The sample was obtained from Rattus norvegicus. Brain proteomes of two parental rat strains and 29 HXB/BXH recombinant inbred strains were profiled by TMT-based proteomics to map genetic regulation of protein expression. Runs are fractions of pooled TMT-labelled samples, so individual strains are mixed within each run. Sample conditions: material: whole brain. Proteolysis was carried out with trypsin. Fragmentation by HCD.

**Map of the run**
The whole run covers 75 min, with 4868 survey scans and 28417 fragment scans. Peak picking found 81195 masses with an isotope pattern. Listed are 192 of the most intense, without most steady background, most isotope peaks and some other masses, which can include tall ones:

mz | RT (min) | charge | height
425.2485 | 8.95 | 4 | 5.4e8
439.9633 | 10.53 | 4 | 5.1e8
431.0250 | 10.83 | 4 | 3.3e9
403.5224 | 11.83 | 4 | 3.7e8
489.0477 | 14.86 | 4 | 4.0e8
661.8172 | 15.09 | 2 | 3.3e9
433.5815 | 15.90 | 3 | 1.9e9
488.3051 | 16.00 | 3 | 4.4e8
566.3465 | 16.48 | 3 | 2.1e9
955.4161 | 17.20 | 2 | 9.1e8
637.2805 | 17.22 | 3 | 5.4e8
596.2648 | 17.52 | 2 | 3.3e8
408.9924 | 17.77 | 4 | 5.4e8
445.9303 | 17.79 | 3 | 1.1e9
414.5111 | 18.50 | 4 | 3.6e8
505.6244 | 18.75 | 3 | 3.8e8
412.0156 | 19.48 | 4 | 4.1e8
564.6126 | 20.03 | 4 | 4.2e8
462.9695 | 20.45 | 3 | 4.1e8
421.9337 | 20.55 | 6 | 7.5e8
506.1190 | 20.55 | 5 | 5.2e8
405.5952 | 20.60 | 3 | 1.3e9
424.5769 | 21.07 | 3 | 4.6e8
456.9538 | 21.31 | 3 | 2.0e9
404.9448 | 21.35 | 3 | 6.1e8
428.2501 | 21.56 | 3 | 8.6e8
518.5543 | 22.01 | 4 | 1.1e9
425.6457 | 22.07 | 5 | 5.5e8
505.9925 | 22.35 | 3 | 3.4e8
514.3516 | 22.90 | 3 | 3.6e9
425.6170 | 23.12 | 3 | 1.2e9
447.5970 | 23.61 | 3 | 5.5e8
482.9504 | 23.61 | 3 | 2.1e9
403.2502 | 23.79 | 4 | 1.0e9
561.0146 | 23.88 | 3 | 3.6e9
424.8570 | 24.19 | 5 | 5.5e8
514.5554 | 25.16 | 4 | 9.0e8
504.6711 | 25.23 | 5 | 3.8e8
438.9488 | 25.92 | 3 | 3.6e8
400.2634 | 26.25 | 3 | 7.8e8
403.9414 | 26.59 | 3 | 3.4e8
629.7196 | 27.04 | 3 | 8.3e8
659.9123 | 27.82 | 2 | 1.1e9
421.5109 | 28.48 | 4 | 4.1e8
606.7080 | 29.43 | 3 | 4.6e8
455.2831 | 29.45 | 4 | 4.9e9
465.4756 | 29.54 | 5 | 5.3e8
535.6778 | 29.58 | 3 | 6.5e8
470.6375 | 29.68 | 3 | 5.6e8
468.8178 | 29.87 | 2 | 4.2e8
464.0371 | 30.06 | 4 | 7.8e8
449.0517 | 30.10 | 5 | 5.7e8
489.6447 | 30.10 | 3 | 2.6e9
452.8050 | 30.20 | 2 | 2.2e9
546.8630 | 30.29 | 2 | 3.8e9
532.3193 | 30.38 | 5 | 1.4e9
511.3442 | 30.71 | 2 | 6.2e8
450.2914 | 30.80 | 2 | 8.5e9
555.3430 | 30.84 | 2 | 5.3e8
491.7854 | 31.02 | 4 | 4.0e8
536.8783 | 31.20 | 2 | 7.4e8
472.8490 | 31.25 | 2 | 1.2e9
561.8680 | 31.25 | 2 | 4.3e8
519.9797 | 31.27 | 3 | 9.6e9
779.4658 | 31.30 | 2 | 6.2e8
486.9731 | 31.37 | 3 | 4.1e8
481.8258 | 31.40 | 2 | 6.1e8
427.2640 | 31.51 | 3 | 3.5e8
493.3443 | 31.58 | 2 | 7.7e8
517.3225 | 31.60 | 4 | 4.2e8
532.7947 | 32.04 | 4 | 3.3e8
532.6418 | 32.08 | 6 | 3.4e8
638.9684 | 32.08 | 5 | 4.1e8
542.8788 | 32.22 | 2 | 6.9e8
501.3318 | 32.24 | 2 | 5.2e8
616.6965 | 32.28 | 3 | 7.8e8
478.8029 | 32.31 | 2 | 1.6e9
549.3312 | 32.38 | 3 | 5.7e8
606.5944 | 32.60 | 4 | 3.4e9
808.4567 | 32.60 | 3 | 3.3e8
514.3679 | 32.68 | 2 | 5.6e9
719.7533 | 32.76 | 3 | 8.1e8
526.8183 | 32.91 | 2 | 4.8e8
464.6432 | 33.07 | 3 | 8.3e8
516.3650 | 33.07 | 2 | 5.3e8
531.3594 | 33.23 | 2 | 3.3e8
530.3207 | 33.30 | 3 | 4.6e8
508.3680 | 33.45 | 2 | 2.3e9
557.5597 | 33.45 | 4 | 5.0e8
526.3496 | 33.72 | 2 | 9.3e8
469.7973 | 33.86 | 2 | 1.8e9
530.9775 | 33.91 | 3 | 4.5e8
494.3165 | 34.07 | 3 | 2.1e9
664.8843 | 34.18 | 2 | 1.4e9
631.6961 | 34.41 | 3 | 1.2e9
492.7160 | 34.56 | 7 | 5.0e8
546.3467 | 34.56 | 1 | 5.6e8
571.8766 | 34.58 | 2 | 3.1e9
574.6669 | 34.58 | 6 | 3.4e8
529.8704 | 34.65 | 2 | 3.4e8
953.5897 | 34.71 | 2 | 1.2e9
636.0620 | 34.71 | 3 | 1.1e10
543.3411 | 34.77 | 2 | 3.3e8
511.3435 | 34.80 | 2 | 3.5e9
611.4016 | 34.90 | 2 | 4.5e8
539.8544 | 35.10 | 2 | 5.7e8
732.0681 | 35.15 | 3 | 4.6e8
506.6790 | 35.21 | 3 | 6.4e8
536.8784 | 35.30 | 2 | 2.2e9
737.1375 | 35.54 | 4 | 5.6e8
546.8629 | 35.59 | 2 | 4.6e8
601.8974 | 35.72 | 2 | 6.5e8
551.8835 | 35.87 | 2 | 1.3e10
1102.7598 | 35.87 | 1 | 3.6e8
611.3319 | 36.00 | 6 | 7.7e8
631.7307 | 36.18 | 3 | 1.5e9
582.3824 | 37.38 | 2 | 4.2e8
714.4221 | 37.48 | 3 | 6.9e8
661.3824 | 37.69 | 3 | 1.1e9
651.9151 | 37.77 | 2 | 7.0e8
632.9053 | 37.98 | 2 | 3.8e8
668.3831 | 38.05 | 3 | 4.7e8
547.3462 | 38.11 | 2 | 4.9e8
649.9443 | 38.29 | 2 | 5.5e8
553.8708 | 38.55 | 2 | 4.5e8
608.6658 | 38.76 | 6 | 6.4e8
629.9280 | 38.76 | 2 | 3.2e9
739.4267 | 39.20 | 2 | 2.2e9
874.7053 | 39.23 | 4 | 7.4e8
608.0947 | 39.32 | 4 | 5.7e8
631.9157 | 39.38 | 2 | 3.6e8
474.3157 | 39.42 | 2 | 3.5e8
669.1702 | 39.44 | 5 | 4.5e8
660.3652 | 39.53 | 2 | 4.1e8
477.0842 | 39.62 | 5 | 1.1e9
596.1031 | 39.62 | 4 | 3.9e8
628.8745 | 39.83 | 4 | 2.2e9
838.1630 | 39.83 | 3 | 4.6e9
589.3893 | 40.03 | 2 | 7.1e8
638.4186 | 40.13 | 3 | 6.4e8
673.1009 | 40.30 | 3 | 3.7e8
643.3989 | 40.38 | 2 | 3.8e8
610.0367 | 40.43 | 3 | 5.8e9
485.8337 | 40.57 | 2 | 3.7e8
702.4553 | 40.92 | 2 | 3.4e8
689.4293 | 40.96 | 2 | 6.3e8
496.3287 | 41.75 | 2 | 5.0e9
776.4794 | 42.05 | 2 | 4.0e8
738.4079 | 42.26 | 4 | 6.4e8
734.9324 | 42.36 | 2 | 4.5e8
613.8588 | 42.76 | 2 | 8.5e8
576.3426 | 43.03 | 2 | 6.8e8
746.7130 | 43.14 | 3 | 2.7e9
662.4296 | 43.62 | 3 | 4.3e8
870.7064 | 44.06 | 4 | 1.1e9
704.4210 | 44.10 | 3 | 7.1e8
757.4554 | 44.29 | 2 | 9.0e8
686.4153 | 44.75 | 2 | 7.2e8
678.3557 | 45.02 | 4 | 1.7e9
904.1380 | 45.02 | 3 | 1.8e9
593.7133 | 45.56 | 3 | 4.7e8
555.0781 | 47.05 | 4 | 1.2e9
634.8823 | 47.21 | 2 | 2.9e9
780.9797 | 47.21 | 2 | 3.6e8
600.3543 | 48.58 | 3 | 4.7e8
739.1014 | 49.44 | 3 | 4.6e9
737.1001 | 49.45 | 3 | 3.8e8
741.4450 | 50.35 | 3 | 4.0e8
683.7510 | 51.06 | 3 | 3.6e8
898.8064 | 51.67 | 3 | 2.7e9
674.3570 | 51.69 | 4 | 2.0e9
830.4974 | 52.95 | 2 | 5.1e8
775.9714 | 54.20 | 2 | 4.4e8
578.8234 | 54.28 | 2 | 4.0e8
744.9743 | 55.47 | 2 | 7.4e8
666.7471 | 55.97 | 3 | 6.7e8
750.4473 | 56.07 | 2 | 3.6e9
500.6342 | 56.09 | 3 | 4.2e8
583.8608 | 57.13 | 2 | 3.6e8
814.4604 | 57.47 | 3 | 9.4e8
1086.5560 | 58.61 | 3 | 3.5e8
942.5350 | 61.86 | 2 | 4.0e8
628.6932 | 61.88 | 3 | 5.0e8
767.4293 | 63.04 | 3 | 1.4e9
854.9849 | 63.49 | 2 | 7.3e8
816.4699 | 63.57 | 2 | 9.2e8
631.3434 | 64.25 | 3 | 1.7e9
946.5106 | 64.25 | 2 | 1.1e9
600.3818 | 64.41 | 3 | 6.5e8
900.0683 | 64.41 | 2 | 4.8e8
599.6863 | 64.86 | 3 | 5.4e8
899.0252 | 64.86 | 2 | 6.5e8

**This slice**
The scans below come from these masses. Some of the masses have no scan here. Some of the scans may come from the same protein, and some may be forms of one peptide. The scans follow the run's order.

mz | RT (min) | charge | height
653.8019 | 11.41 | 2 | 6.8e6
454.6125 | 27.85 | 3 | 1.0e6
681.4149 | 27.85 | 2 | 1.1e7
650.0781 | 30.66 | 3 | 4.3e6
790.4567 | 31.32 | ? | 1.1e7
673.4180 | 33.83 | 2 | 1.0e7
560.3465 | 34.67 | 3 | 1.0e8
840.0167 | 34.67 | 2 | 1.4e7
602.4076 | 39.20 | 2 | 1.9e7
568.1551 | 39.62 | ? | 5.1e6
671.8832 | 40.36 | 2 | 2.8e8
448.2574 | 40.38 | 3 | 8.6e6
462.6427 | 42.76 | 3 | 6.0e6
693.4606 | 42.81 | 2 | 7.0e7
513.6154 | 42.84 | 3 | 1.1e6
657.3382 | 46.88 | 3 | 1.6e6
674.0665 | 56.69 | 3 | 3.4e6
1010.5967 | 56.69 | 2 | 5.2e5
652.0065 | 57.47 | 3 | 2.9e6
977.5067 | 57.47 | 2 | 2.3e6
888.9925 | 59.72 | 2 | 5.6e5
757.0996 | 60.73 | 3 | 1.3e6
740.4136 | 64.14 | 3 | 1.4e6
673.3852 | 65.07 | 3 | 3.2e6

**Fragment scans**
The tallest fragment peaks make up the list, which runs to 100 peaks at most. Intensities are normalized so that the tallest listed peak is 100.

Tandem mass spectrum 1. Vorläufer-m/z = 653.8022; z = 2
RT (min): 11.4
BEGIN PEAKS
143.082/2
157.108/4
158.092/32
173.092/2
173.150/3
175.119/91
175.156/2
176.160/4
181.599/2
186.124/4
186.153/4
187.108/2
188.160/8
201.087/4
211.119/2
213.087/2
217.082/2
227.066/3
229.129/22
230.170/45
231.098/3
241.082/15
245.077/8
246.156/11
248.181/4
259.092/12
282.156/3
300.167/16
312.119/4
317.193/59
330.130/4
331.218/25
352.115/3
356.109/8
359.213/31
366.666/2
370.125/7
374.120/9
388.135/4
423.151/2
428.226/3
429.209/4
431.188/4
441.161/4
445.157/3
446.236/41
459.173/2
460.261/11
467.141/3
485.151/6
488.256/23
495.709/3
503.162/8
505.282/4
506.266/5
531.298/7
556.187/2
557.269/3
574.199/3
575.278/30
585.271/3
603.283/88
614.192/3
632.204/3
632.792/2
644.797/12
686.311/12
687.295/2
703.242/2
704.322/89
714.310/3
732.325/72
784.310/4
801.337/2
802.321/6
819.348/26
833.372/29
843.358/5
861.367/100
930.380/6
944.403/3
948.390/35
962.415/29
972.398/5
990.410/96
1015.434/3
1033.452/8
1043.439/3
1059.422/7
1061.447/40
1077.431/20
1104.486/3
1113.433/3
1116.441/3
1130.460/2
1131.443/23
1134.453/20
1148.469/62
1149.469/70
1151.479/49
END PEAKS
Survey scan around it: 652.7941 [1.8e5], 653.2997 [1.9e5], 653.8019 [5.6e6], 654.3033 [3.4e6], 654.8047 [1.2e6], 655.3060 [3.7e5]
Interpreted peaks: 175.119 is y1 +R, 246.156 is y2 +A, 317.193 is y3 +A, 446.236 is y4 +E, 575.278 is y5 +E, 704.322 is y6 +E, 819.348 is y7 +D, 948.390 is y8 +E, 359.213 is b1 +[TMT6plex]-E, 488.256 is b2 +E, 603.283 is b3 +D, 732.325 is b4 +E, 861.367 is b5 +E, 990.410 is b6 +E, 1061.447 is b7 +A, 157.108 is y1-H2O, 158.092 is y1-NH3, 229.129 is y2-NH3, 300.167 is y3-NH3, 428.226 is y4-H2O, 429.209 is y4-NH3, 557.269 is y5-H2O, 686.311 is y6-H2O, 687.295 is y6-NH3, 801.337 is y7-H2O, 802.321 is y7-NH3, 930.380 is y8-H2O, 585.271 is b3-H2O, 714.310 is b4-H2O, 843.358 is b5-H2O, 972.398 is b6-H2O, 1043.439 is b7-H2O, 331.218 is a1, 460.261 is a2, 833.372 is a5, 962.415 is a6, 1033.452 is a7, 644.797 is precursor-H2O²⁺, 143.082 is internal-AA, 173.092 is internal-EA-CO, 201.087 is internal-EA, 217.082 is internal-ED-CO, 227.066 is internal-ED-H2O, 231.098 is internal-EE-CO, 241.082 is internal-EE-H2O, 245.077 is internal-ED, 259.092 is internal-EE, 312.119 is internal-EEA-H2O, 330.130 is internal-EEA, 356.109 is internal-EDE-H2O, 370.125 is internal-EEE-H2O, 374.120 is internal-EDE, 388.135 is internal-EEE, 459.173 is internal-EEEA, 503.162 is internal-EDEE, 230.170 is intact tag
Peptide call: [TMT6plex]-EEDEEEAAR
Confidence: very strong, 99%

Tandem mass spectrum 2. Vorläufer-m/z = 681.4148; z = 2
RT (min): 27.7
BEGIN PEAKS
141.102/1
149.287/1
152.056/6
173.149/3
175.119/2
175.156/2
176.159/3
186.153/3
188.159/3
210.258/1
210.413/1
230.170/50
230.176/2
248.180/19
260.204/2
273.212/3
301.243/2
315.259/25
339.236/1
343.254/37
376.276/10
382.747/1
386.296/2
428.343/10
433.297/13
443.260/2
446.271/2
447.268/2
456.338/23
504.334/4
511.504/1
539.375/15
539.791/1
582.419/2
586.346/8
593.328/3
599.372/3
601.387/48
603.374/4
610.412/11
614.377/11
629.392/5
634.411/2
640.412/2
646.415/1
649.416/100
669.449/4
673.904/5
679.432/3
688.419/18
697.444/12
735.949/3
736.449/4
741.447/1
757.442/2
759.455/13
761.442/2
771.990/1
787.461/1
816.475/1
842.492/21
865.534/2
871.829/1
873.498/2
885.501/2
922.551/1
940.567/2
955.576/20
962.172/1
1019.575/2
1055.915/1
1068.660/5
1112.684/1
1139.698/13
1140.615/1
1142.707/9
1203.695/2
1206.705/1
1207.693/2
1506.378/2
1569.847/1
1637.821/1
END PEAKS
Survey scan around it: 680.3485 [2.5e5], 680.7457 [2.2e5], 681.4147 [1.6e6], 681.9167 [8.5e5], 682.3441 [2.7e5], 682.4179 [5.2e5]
Interpreted peaks: 376.276 is y1 +K[TMT6plex], 433.297 is y2 +G, 504.334 is y3 +A, 601.387 is y4 +P, 688.419 is y5 +S, 759.455 is y6 +A, 1019.575 is y8 +LM[Oxidation], 343.254 is b1 +[TMT6plex]-L, 456.338 is b2 +L, 603.374 is b3 +M[Oxidation], 761.442 is b5 +AS, 741.447 is y6-H2O, 842.492 is y7-CH4SO, 955.576 is y8-CH4SO, 539.375 is b3-CH4SO, 610.412 is b4-CH4SO, 697.444 is b5-CH4SO, 865.534 is b7-CH4SO, 922.551 is b8-CH4SO, 315.259 is a1, 428.343 is a2, 649.416 is precursor-CH4SO²⁺, 230.170 is intact tag
Peptide call: [TMT6plex]-LLM[Oxidation]ASPAGK[TMT6plex]
Confidence: very strong, 99%

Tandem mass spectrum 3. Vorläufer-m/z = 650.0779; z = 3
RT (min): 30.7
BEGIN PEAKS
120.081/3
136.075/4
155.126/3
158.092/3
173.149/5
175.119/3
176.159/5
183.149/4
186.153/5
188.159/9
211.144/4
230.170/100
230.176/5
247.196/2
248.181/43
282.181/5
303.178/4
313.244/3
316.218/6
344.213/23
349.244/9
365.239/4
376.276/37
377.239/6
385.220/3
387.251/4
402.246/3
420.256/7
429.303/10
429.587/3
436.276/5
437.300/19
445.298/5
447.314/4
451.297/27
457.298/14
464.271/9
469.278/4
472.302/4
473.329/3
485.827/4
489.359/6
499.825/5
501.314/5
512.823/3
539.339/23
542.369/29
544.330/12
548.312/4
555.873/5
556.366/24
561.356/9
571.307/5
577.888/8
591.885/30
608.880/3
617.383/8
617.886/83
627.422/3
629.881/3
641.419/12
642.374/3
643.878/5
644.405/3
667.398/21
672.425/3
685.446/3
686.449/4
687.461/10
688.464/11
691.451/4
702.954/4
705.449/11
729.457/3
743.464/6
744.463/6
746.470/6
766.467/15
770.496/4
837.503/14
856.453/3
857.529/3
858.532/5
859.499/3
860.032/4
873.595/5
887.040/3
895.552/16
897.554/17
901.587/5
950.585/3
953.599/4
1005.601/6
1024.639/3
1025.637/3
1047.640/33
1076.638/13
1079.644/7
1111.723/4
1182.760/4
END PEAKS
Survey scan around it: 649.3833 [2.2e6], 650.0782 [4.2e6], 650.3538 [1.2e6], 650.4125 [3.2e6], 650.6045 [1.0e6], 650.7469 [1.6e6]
Interpreted peaks: 376.276 is y1 +K[TMT6plex], 539.339 is y2 +Y, 667.398 is y3 +Q, 766.467 is y4 +V, 837.503 is y5 +A, 950.585 is y6 +I, 1047.640 is y7 +P, 702.954 is y8²⁺ +K[TMT6plex], 746.470 is y9²⁺ +S, 344.213 is b1 +[TMT6plex]-N, 457.298 is b2 +L, 544.330 is b3 +S, 901.587 is b4 +K[TMT6plex], 451.297 is b4²⁺, 499.825 is b5²⁺ +P, 1111.723 is b6 +I, 556.366 is b6²⁺, 1182.760 is b7 +A, 591.885 is b7²⁺, 641.419 is b8²⁺ +V, 705.449 is b9²⁺ +Q, 316.218 is a1, 429.303 is a2, 873.595 is a4, 644.405 is precursor-NH3³⁺, 282.181 is internal-PIA, 136.075 is immonium Y, 230.170 is intact tag
Peptide call: [TMT6plex]-NLSK[TMT6plex]PIAVQYK[TMT6plex]
Confidence: very strong, 99%

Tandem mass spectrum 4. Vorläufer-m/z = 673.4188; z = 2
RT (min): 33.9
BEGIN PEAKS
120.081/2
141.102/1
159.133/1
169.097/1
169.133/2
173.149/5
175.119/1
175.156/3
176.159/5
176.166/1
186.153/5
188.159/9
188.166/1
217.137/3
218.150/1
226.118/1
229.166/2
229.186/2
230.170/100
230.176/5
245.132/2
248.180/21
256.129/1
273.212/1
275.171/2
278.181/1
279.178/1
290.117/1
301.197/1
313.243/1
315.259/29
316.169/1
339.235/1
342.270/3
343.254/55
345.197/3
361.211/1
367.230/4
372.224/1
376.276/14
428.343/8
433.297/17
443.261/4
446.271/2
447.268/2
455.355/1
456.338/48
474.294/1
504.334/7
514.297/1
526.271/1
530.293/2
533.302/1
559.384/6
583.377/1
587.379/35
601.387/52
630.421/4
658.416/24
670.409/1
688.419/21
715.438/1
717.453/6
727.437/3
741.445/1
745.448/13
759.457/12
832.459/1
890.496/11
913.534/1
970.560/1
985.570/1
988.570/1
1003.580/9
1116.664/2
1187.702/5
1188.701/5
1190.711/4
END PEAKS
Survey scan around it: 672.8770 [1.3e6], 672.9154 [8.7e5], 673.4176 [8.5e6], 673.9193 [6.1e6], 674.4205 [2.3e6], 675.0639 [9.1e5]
Against scan 2, the neutral mass is about 15.99 Da lighter. The peaks in common include scan 2's b1, b2, y1, y2, y3, y4, y5 and y6. Moved by the same mass: scan 2's b3 to 587.379, b5 to 745.448, y8 to 1003.580.
Interpreted peaks: 376.276 is y1 +K[TMT6plex], 433.297 is y2 +G, 504.334 is y3 +A, 601.387 is y4 +P, 301.197 is y4²⁺, 688.419 is y5 +S, 759.457 is y6 +A, 890.496 is y7 +M, 1003.580 is y8 +L, 343.254 is b1 +[TMT6plex]-L, 456.338 is b2 +L, 587.379 is b3 +M, 658.416 is b4 +A, 745.448 is b5 +S, 913.534 is b7 +PA, 970.560 is b8 +G, 583.377 is y4-H2O, 670.409 is y5-H2O, 741.445 is y6-H2O, 985.570 is y8-H2O, 727.437 is b5-H2O, 315.259 is a1, 428.343 is a2, 559.384 is a3, 630.421 is a4, 717.453 is a5, 141.102 is internal-PA-CO, 169.097 is internal-PA, 217.137 is internal-LM-CO, 226.118 is internal-PAG, 245.132 is internal-LM, 256.129 is internal-ASP, 290.117 is internal-MAS, 316.169 is internal-LMA, 230.170 is intact tag
Peptide call: [TMT6plex]-LLMASPAGK[TMT6plex]
Confidence: very strong, 99%

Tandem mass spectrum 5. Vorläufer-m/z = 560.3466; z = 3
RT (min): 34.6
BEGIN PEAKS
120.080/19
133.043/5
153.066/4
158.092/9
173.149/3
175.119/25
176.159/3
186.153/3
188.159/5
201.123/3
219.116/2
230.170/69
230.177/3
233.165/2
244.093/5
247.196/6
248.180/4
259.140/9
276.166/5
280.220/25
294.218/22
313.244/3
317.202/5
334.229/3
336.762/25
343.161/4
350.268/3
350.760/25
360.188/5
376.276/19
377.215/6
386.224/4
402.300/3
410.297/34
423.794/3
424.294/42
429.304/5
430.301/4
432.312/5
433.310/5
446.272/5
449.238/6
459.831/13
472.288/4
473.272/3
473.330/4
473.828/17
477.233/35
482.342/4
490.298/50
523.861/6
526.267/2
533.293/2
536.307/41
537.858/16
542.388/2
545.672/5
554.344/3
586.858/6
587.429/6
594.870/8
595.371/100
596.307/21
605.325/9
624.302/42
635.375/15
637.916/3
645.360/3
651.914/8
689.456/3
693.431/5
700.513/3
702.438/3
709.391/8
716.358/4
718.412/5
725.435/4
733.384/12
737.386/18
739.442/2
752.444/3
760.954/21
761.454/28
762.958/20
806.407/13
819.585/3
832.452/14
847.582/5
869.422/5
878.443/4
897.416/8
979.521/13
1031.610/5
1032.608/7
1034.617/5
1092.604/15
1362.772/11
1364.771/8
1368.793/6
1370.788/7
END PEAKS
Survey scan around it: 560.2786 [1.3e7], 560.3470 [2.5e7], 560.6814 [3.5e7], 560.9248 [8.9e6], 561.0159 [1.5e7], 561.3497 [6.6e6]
Interpreted peaks: 175.119 is y1 +R, 276.166 is y2 +T, 377.215 is y3 +T, 490.298 is y4 +L, 605.325 is y5 +D, 733.384 is y6 +Q, 832.452 is y7 +V, 979.521 is y8 +F, 1092.604 is y9 +L, 587.429 is b1 +[TMT6plex]-K[TMT6plex], 294.218 is b1²⁺, 700.513 is b2 +L, 350.760 is b2²⁺, 847.582 is b3 +F, 424.294 is b3²⁺, 473.828 is b4²⁺ +V, 537.858 is b5²⁺ +Q, 595.371 is b6²⁺ +D, 651.914 is b7²⁺ +L, 702.438 is b8²⁺ +T, 158.092 is y1-NH3, 259.140 is y2-NH3, 360.188 is y3-NH3, 472.288 is y4-H2O, 473.272 is y4-NH3, 716.358 is y6-NH3, 586.858 is b6-NH3²⁺, 693.431 is b8-H2O²⁺, 819.585 is a3, 554.344 is precursor-H2O³⁺, 244.093 is internal-QD, 343.161 is internal-VQD, 120.080 is immonium F, 230.170 is intact tag
Peptide call: [TMT6plex]-K[TMT6plex]LFVQDLTTR
Confidence: very strong, 99%

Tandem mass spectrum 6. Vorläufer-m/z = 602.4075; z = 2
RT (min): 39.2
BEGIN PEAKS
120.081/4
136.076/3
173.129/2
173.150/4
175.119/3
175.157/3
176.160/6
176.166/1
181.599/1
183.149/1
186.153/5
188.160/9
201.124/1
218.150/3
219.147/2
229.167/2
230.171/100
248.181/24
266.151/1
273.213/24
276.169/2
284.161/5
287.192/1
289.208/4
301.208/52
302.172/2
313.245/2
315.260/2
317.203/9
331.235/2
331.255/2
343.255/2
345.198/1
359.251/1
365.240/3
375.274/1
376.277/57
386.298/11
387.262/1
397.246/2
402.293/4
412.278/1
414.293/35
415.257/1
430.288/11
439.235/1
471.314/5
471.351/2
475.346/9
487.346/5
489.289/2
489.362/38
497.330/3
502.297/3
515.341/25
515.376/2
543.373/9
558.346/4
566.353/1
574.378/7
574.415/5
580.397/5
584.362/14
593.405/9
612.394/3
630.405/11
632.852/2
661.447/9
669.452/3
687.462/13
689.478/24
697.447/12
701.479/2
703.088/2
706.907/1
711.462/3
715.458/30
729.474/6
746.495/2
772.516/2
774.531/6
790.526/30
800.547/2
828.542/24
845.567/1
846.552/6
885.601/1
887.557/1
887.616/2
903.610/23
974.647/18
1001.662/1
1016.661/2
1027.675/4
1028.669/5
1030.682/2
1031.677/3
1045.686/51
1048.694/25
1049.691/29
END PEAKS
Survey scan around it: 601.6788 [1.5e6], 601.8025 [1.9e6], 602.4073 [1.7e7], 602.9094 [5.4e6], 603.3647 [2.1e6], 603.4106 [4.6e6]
Interpreted peaks: 376.277 is y1 +K[TMT6plex], 475.346 is y2 +V, 574.415 is y3 +V, 661.447 is y4 +S, 774.531 is y5 +L, 887.616 is y6 +L, 317.203 is b1 +[TMT6plex]-S, 430.288 is b2 +L, 543.373 is b3 +L, 630.405 is b4 +S, 729.474 is b5 +V, 828.542 is b6 +V, 359.251 is y1-NH3, 412.278 is b2-H2O, 612.394 is b4-H2O, 711.462 is b5-H2O, 289.208 is a1, 402.293 is a2, 515.376 is a3, 701.479 is a5, 800.547 is a6, 593.405 is precursor-H2O²⁺, 230.171 is intact tag
Peptide call: [TMT6plex]-SLLSVVK[TMT6plex]
Confidence: strong, 85%

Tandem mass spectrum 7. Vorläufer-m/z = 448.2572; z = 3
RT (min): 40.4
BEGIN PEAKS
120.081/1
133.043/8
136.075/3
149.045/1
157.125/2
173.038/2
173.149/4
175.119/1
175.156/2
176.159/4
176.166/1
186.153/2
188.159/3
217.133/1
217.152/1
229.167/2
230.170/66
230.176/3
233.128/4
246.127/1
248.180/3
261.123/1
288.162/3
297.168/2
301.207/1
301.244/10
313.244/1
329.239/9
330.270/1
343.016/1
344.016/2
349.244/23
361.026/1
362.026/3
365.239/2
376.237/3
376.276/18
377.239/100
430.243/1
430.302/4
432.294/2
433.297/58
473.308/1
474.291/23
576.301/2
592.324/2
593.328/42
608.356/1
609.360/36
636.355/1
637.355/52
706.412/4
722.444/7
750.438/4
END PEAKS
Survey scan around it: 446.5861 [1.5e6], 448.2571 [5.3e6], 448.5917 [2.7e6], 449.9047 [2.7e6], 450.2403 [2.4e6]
Interpreted peaks: 376.276 is y1 +K[TMT6plex], 433.297 is y2 +G, 217.152 is y2²⁺, 593.328 is y3 +C[Carbamidomethyl], 297.168 is y3²⁺, 706.412 is y4 +L, 377.239 is b1 +[TMT6plex]-F, 474.291 is b2 +P, 637.355 is b3 +Y, 750.438 is b4 +L, 576.301 is y3-NH3, 349.244 is a1, 609.360 is a3, 722.444 is a4, 233.128 is internal-PY-CO, 261.123 is internal-PY, 120.081 is immonium F, 133.043 is immonium C(cam), 136.075 is immonium Y, 230.170 is intact tag
Peptide call: [TMT6plex]-FPYLC[Carbamidomethyl]GK[TMT6plex]
Confidence: very strong, 99%

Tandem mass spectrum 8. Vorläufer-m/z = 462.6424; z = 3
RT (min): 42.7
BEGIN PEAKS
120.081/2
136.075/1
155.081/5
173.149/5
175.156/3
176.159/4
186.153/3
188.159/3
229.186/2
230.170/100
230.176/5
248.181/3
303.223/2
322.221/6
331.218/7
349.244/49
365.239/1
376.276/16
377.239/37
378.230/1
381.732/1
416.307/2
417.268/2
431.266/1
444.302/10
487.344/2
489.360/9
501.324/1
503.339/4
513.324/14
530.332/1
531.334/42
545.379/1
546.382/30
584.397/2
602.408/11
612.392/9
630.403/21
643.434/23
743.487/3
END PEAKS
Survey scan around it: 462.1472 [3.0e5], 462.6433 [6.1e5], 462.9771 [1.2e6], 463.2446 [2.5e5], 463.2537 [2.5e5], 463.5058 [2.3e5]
Interpreted peaks: 376.276 is y1 +K[TMT6plex], 489.360 is y2 +L, 546.382 is y3 +G, 643.434 is y4 +P, 322.221 is y4²⁺, 331.218 is b1 +[TMT6plex]-T, 444.302 is b2 +I, 531.334 is b3 +S, 630.403 is b4 +V, 743.487 is b5 +I, 513.324 is b3-H2O, 612.392 is b4-H2O, 303.223 is a1, 416.307 is a2, 503.339 is a3, 602.408 is a4, 155.081 is internal-PG, 230.170 is intact tag
Peptide call: [TMT6plex]-TISVIPGLK[TMT6plex]
Confidence: very strong, 99%

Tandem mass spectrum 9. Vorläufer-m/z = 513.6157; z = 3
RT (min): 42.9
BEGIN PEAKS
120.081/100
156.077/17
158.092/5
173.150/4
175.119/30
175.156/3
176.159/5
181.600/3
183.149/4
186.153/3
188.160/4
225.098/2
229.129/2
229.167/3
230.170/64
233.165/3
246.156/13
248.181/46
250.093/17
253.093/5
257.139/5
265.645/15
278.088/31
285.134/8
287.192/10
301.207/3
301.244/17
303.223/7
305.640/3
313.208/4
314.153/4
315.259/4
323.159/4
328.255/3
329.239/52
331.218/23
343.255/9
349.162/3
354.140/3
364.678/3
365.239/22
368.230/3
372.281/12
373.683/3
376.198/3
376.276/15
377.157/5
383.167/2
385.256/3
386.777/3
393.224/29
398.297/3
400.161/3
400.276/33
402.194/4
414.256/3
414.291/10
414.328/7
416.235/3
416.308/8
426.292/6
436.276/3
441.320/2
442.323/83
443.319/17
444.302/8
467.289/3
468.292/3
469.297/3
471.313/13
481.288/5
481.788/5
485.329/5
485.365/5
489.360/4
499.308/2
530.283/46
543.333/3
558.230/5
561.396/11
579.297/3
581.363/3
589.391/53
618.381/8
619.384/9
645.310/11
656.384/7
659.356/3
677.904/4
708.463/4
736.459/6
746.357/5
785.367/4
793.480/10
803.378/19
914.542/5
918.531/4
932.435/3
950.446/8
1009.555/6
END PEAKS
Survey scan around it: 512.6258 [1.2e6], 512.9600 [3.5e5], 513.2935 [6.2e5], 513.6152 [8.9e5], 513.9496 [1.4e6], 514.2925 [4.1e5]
Interpreted peaks: 175.119 is y1 +R, 246.156 is y2 +A, 393.224 is y3 +F, 530.283 is y4 +H, 265.645 is y4²⁺, 645.310 is y5 +D, 323.159 is y5²⁺, 746.357 is y6 +T, 373.683 is y6²⁺, 803.378 is y7 +G, 402.194 is y7²⁺, 950.446 is y8 +F, 329.239 is b1 +[TMT6plex]-V, 442.323 is b2 +L, 589.391 is b3 +F, 736.459 is b4 +F, 793.480 is b5 +G, 1009.555 is b7 +TD, 158.092 is y1-NH3, 229.129 is y2-NH3, 376.198 is y3-NH3, 314.153 is y5-H2O²⁺, 364.678 is y6-H2O²⁺, 785.367 is y7-H2O, 932.435 is y8-H2O, 301.244 is a1, 414.328 is a2, 561.396 is a3, 708.463 is a4, 225.098 is internal-DH-CO, 253.093 is internal-DH, 257.139 is internal-HF-CO, 285.134 is internal-HF, 354.140 is internal-TDH, 400.161 is internal-DHF, 120.081 is immonium F, 230.170 is intact tag
Peptide call: [TMT6plex]-VLFFGTDHFAR
Confidence: very strong, 99%

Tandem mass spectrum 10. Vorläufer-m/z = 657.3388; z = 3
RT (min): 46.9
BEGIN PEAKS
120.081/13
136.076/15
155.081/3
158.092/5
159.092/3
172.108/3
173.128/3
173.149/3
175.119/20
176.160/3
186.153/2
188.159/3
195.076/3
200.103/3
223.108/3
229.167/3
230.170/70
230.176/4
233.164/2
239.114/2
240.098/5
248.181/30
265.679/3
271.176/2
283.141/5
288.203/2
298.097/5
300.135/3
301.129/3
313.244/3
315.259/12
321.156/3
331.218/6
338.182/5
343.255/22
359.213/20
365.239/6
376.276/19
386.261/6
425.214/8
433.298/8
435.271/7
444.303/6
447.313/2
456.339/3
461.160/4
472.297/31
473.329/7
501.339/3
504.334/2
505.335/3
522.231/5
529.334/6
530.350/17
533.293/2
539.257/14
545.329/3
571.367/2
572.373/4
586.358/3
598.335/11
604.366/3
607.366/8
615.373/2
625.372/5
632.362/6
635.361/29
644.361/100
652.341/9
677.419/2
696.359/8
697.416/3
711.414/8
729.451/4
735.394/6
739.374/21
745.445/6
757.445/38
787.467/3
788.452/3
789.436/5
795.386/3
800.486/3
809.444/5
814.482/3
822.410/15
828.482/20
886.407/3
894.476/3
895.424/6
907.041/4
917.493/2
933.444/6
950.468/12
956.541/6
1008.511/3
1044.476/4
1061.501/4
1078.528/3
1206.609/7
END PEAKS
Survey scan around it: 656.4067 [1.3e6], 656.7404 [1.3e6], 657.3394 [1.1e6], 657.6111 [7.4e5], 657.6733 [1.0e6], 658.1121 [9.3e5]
Interpreted peaks: 175.119 is y1 +R, 338.182 is y2 +Y, 425.214 is y3 +S, 539.257 is y4 +N, 652.341 is y5 +L, 739.374 is y6 +S, 886.407 is y7 +M[Oxidation], 343.255 is b1 +[TMT6plex]-I, 529.334 is b2 +W, 644.361 is b3 +D, 757.445 is b4 +L, 828.482 is b5 +A, 956.541 is b6 +Q, 158.092 is y1-NH3, 321.156 is y2-NH3, 522.231 is y4-NH3, 822.410 is y7-CH4SO, 950.468 is y8-CH4SO, 1078.528 is y9-CH4SO, 315.259 is a1, 501.339 is a2, 729.451 is a4, 800.486 is a5, 136.076 is immonium Y, 159.092 is immonium W, 230.170 is intact tag
Peptide call: [TMT6plex]-IWDLAQQM[Oxidation]SLNSYR
Confidence: very strong, 99%

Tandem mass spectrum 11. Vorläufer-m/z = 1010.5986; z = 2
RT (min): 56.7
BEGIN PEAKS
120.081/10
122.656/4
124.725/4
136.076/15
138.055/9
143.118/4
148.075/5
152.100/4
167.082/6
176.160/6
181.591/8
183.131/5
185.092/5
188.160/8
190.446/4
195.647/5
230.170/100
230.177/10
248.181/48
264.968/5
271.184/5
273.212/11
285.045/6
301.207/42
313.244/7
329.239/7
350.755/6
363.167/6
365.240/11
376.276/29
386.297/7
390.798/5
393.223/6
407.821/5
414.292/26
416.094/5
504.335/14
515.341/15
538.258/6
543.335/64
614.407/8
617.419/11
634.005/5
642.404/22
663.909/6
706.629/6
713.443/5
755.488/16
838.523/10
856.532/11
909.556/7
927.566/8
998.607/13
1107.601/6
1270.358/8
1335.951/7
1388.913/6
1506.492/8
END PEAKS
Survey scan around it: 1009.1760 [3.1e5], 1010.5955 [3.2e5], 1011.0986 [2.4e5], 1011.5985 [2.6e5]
Interpreted peaks: 376.276 is y1 +K[TMT6plex], 504.335 is y2 +Q, 617.419 is y3 +I, 301.207 is b1 +[TMT6plex]-A, 414.292 is b2 +L, 543.335 is b3 +E, 642.404 is b4 +V, 755.488 is b5 +L, 856.532 is b6 +T, 927.566 is b7 +A, 998.607 is b8 +A, 838.523 is b6-H2O, 909.556 is b7-H2O, 273.212 is a1, 386.297 is a2, 515.341 is a3, 614.407 is a4, 363.167 is internal-AYQ, 136.076 is immonium Y, 230.170 is intact tag
Peptide call: [TMT6plex]-ALEVLTAAYQNIQK[TMT6plex]
Confidence: very strong, 99%

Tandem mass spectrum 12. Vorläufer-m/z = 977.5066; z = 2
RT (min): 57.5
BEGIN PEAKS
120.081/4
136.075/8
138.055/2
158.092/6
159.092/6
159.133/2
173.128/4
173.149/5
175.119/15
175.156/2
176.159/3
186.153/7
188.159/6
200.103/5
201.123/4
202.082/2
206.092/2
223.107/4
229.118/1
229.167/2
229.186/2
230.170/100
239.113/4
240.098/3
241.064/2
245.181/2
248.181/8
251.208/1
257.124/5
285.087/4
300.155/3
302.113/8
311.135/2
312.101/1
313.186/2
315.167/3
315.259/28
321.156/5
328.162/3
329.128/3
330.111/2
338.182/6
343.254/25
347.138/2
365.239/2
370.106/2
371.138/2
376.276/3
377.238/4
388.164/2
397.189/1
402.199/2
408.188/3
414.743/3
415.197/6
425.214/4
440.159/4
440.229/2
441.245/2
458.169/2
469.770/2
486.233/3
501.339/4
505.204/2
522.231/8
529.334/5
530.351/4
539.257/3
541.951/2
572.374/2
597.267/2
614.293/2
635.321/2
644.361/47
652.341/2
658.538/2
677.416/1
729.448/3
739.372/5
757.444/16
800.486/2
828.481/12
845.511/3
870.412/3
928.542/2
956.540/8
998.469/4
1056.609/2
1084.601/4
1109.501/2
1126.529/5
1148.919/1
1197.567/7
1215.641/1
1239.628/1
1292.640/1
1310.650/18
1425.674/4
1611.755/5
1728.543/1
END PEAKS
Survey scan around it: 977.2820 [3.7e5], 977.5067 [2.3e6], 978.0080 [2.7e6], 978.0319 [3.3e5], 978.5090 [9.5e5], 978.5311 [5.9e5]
Relative to scan 10, the neutral mass is about 16.00 Da lighter. Recurring here: that scan's b5, b6, y1, y2, y3, y4, y5 and y6. Shifted by that mass: that scan's y7 to 870.412.
Interpreted peaks: 175.119 is y1 +R, 338.182 is y2 +Y, 425.214 is y3 +S, 539.257 is y4 +N, 652.341 is y5 +L, 739.372 is y6 +S, 870.412 is y7 +M, 998.469 is y8 +Q, 1126.529 is y9 +Q, 1197.567 is y10 +A, 1310.650 is y11 +L, 1425.674 is y12 +D, 1611.755 is y13 +W, 343.254 is b1 +[TMT6plex]-I, 529.334 is b2 +W, 644.361 is b3 +D, 757.444 is b4 +L, 828.481 is b5 +A, 956.540 is b6 +Q, 1084.601 is b7 +Q, 1215.641 is b8 +M, 158.092 is y1-NH3, 321.156 is y2-NH3, 408.188 is y3-NH3, 522.231 is y4-NH3, 635.321 is y5-NH3, 1109.501 is y9-NH3, 1292.640 is y11-H2O, 315.259 is a1, 501.339 is a2, 729.448 is a4, 800.486 is a5, 928.542 is a6, 1056.609 is a7, 173.128 is internal-SL-CO, 200.103 is internal-AQ, 201.123 is internal-SL, 202.082 is internal-NS, 229.118 is internal-DL, 257.124 is internal-QQ, 300.155 is internal-DLA, 302.113 is internal-WD, 313.186 is internal-LAQ, 315.167 is internal-SLN, 328.162 is internal-AQQ, 329.128 is internal-QMS-H2O, 347.138 is internal-QMS, 388.164 is internal-QQM, 402.199 is internal-SLNS, 415.197 is internal-WDL, 441.245 is internal-LAQQ, 486.233 is internal-WDLA, 136.075 is immonium Y, 159.092 is immonium W, 230.170 is intact tag
Peptide call: [TMT6plex]-IWDLAQQMSLNSYR
Confidence: very strong, 99%

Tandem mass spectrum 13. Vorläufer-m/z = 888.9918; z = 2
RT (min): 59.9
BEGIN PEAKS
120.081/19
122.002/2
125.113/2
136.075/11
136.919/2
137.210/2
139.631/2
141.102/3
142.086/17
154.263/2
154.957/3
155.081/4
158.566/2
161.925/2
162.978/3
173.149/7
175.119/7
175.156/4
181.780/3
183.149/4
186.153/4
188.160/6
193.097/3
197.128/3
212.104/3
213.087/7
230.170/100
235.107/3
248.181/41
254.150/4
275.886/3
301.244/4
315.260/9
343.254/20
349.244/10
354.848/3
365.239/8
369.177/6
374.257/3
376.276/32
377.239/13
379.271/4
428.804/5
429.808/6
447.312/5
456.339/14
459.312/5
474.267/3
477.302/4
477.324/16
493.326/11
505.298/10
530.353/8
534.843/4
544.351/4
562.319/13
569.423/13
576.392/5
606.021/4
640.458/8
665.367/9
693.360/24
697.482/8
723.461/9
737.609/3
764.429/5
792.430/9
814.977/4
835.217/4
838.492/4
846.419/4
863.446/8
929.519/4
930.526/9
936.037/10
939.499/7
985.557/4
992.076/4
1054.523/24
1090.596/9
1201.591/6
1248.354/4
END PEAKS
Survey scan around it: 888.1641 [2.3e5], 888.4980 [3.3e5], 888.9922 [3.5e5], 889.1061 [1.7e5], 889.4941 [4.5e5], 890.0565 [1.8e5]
Interpreted peaks: 376.276 is y1 +K[TMT6plex], 477.324 is y2 +T, 576.392 is y3 +V, 723.461 is y4 +F, 838.492 is y5 +D, 985.557 is y6 +F, 377.239 is b1 +[TMT6plex]-F, 505.298 is b2 +Q, 562.319 is b3 +G, 693.360 is b4 +M, 792.430 is b5 +V, 939.499 is b6 +F, 1054.523 is b7 +D, 1201.591 is b8 +F, 459.312 is y2-H2O, 349.244 is a1, 477.302 is a2, 665.367 is a4, 764.429 is a5, 120.081 is immonium F, 230.170 is intact tag
Peptide call: [TMT6plex]-FQGMVFDFVTK[TMT6plex]
Confidence: very strong, 99%

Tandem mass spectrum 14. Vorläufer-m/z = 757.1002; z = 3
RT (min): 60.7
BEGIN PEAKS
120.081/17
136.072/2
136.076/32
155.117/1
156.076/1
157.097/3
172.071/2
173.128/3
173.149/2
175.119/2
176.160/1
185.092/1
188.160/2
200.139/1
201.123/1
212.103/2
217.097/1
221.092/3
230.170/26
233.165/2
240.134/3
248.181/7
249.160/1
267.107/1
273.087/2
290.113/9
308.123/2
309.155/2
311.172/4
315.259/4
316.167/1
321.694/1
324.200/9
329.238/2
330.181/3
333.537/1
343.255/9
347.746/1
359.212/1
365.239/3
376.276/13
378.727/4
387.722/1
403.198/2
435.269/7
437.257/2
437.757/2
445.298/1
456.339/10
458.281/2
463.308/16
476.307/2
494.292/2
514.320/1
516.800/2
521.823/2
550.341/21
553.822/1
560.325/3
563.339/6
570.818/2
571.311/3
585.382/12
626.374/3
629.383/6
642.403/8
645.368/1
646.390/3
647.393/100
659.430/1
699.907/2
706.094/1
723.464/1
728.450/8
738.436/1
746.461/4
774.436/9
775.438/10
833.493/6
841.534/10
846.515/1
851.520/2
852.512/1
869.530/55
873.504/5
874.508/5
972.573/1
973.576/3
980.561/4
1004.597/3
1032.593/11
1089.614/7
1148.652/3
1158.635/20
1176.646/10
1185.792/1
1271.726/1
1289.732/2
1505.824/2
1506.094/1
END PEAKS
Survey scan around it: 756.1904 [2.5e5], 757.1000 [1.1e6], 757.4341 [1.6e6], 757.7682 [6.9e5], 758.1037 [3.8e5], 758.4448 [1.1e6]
Interpreted peaks: 376.276 is y1 +K[TMT6plex], 463.308 is y2 +S, 550.341 is y3 +S, 647.393 is y4 +P, 324.200 is y4²⁺, 746.461 is y5 +V, 833.493 is y6 +S, 980.561 is y7 +F, 343.255 is b1 +[TMT6plex]-L, 456.339 is b2 +L, 585.382 is b3 +E, 642.403 is b4 +G, 869.530 is b6 +NL, 1032.593 is b7 +Y, 1089.614 is b8 +G, 1176.646 is b9 +S, 1289.732 is b10 +L, 445.298 is y2-H2O, 629.383 is y4-H2O, 728.450 is y5-H2O, 738.436 is b5-H2O, 851.520 is b6-H2O, 852.512 is b6-NH3, 1158.635 is b9-H2O, 1271.726 is b10-H2O, 1505.824 is b12-H2O, 315.259 is a1, 841.534 is a6, 1004.597 is a7, 1148.652 is a9, 157.097 is internal-PS-CO, 172.071 is internal-GN, 173.128 is internal-SL-CO, 185.092 is internal-PS, 201.123 is internal-SL, 221.092 is internal-YG, 290.113 is internal-YGS-H2O, 308.123 is internal-YGS, 120.081 is immonium F, 136.076 is immonium Y, 230.170 is intact tag
Peptide call: [TMT6plex]-LLEGNLYGSLFSVPSSK[TMT6plex]
Confidence: very strong, 99%

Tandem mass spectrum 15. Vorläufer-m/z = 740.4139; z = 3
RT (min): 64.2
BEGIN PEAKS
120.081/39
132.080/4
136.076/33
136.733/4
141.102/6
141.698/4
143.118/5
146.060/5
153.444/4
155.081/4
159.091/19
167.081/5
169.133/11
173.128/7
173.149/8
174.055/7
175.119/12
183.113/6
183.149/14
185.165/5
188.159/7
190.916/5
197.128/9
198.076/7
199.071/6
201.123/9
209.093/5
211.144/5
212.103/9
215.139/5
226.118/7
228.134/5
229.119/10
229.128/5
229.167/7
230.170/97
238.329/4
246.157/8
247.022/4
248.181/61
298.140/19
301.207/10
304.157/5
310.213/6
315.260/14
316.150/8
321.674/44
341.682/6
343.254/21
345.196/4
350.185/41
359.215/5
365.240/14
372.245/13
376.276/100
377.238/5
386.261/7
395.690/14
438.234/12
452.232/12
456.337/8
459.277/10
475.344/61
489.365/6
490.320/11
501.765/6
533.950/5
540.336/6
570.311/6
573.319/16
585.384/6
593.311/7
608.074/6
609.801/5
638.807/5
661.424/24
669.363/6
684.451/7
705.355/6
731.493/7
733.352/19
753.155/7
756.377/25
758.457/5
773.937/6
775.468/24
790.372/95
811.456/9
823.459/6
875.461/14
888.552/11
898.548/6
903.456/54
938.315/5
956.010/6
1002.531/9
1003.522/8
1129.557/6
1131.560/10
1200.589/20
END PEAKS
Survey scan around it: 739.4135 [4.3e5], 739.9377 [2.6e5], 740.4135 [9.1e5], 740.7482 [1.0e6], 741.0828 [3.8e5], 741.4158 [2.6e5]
Interpreted peaks: 376.276 is y1 +K[TMT6plex], 475.344 is y2 +V, 661.424 is y3 +W, 775.468 is y4 +N, 888.552 is y5 +L, 301.207 is b1 +[TMT6plex]-A, 372.245 is b2 +A, 459.277 is b3 +S, 573.319 is b4 +N, 733.352 is b5 +C[Carbamidomethyl], 790.372 is b6 +G, 903.456 is b7 +I, 1002.531 is b8 +V, 1131.560 is b9 +E, 1200.589 is b10-H2O, 705.355 is a5, 875.461 is a7, 298.140 is internal-VES-H2O, 316.150 is internal-VES, 159.091 is immonium W, 230.170 is intact tag
Peptide call: [TMT6plex]-AASNC[Carbamidomethyl]GIVESILNWVK[TMT6plex]
Confidence: very strong, 99%

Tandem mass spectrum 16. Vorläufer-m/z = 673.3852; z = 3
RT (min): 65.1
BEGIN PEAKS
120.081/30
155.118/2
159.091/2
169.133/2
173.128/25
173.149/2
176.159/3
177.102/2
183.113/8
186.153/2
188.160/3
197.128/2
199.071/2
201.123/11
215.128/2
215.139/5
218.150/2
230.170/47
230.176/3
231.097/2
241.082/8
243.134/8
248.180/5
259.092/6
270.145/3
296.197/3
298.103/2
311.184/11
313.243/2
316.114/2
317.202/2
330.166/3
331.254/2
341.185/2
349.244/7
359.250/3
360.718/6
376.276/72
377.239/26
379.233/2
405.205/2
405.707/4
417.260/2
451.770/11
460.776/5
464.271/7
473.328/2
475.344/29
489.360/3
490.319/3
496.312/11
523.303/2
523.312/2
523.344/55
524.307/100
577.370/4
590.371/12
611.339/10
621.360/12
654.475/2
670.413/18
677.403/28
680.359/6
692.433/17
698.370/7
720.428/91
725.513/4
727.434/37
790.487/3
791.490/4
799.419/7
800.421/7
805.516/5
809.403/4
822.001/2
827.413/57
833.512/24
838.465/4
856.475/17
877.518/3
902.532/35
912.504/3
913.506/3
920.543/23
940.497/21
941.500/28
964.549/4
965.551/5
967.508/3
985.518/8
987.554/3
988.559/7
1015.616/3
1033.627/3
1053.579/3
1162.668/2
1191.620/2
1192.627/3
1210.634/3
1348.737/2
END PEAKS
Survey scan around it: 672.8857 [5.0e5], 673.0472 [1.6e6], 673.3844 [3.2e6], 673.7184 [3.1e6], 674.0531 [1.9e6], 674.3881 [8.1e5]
Interpreted peaks: 376.276 is y1 +K[TMT6plex], 523.344 is y2 +F, 670.413 is y3 +F, 727.434 is y4 +G, 856.475 is y5 +E, 985.518 is y6 +E, 377.239 is b1 +[TMT6plex]-F, 524.307 is b2 +F, 621.360 is b3 +P, 720.428 is b4 +V, 833.512 is b5 +I, 920.543 is b6 +S, 1033.627 is b7 +L, 1162.668 is b8 +E, 1348.737 is b10 +EG, 359.250 is y1-NH3, 838.465 is y5-H2O, 967.508 is y6-H2O, 902.532 is b6-H2O, 1015.616 is b7-H2O, 349.244 is a1, 496.312 is a2, 692.433 is a4, 805.516 is a5, 169.133 is internal-PV-CO, 173.128 is internal-IS-CO, 183.113 is internal-IS-H2O, 197.128 is internal-PV, 201.123 is internal-IS, 215.139 is internal-LE-CO, 231.097 is internal-EE-CO, 241.082 is internal-EE-H2O, 243.134 is internal-LE, 259.092 is internal-EE, 298.103 is internal-EEG-H2O, 316.114 is internal-EEG, 330.166 is internal-SLE, 120.081 is immonium F, 230.170 is intact tag
Peptide call: [TMT6plex]-FFPVISLEEGFFK[TMT6plex]
Confidence: very strong, 99%
Apparently also in the isolation window: [TMT6plex]-SFFSEIISSISDVK[TMT6plex] (3+), giving 464.271 is b2, 475.344 is y2, 590.371 is y3, 611.339 is b3, 677.403 is y4, 698.370 is b4, 790.487 is y5, 827.413 is b5, 877.518 is y6, 940.497 is b6, 964.549 is y7, 1053.579 is b7

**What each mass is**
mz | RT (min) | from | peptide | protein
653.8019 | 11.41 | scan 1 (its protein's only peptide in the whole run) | [TMT6plex]-EEDEEEAAR | Lsp1 (rests on one peptide)
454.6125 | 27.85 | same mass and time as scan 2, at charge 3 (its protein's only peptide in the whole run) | [TMT6plex]-LLM[Oxidation]ASPAGK[TMT6plex] | Ipo4 (rests on one peptide)
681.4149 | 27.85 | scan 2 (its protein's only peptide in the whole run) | [TMT6plex]-LLM[Oxidation]ASPAGK[TMT6plex] | Ipo4 (rests on one peptide)
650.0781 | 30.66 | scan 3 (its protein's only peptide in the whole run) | [TMT6plex]-NLSK[TMT6plex]PIAVQYK[TMT6plex] | Lyst (rests on one peptide)
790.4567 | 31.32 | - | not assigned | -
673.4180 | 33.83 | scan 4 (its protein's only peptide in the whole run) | [TMT6plex]-LLMASPAGK[TMT6plex] | Ipo4 (rests on one peptide)
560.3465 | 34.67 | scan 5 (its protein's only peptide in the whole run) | [TMT6plex]-K[TMT6plex]LFVQDLTTR | Kif5c (rests on one peptide)
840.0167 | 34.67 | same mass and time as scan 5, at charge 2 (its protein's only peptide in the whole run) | [TMT6plex]-K[TMT6plex]LFVQDLTTR | Kif5c (rests on one peptide)
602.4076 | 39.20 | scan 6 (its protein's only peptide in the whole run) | [TMT6plex]-SLLSVVK[TMT6plex] | Ifngr1 (rests on one peptide)
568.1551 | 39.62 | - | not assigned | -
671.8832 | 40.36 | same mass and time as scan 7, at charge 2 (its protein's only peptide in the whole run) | [TMT6plex]-FPYLC[Carbamidomethyl]GK[TMT6plex] | Slc6a1 (rests on one peptide)
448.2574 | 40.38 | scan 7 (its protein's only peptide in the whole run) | [TMT6plex]-FPYLC[Carbamidomethyl]GK[TMT6plex] | Slc6a1 (rests on one peptide)
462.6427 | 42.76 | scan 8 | [TMT6plex]-TISVIPGLK[TMT6plex] | Scn2a (or a close relative)
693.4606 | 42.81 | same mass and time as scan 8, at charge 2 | [TMT6plex]-TISVIPGLK[TMT6plex] | Scn2a (or a close relative)
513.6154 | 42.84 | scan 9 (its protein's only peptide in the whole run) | [TMT6plex]-VLFFGTDHFAR | Mtfmt (rests on one peptide)
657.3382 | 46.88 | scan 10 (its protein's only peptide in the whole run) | [TMT6plex]-IWDLAQQM[Oxidation]SLNSYR | Wdr77 (rests on one peptide)
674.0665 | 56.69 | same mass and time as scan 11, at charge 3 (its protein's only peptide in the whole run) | [TMT6plex]-ALEVLTAAYQNIQK[TMT6plex] | Cibar1 (rests on one peptide)
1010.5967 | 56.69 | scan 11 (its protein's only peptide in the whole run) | [TMT6plex]-ALEVLTAAYQNIQK[TMT6plex] | Cibar1 (rests on one peptide)
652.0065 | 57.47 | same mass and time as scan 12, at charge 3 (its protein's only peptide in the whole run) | [TMT6plex]-IWDLAQQMSLNSYR | Wdr77 (rests on one peptide)
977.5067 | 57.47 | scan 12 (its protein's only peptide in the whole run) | [TMT6plex]-IWDLAQQMSLNSYR | Wdr77 (rests on one peptide)
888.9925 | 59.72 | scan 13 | [TMT6plex]-FQGMVFDFVTK[TMT6plex] | Scn2a
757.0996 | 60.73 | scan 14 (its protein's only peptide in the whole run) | [TMT6plex]-LLEGNLYGSLFSVPSSK[TMT6plex] | Grin2a (rests on one peptide)
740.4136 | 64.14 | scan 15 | [TMT6plex]-AASNC[Carbamidomethyl]GIVESILNWVK[TMT6plex] | Top2b
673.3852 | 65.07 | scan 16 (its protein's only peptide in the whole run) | [TMT6plex]-FFPVISLEEGFFK[TMT6plex] | Kcnj3 (rests on one peptide)

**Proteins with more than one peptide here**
- Scans 8 and 13: 2 peptides of Sodium channel protein type 2 subunit alpha (Scn2a, P04775). These scans cover residues 227-235 and 1520-1530 of its 2005 residues. 1 of the peptides could also come from a close relative.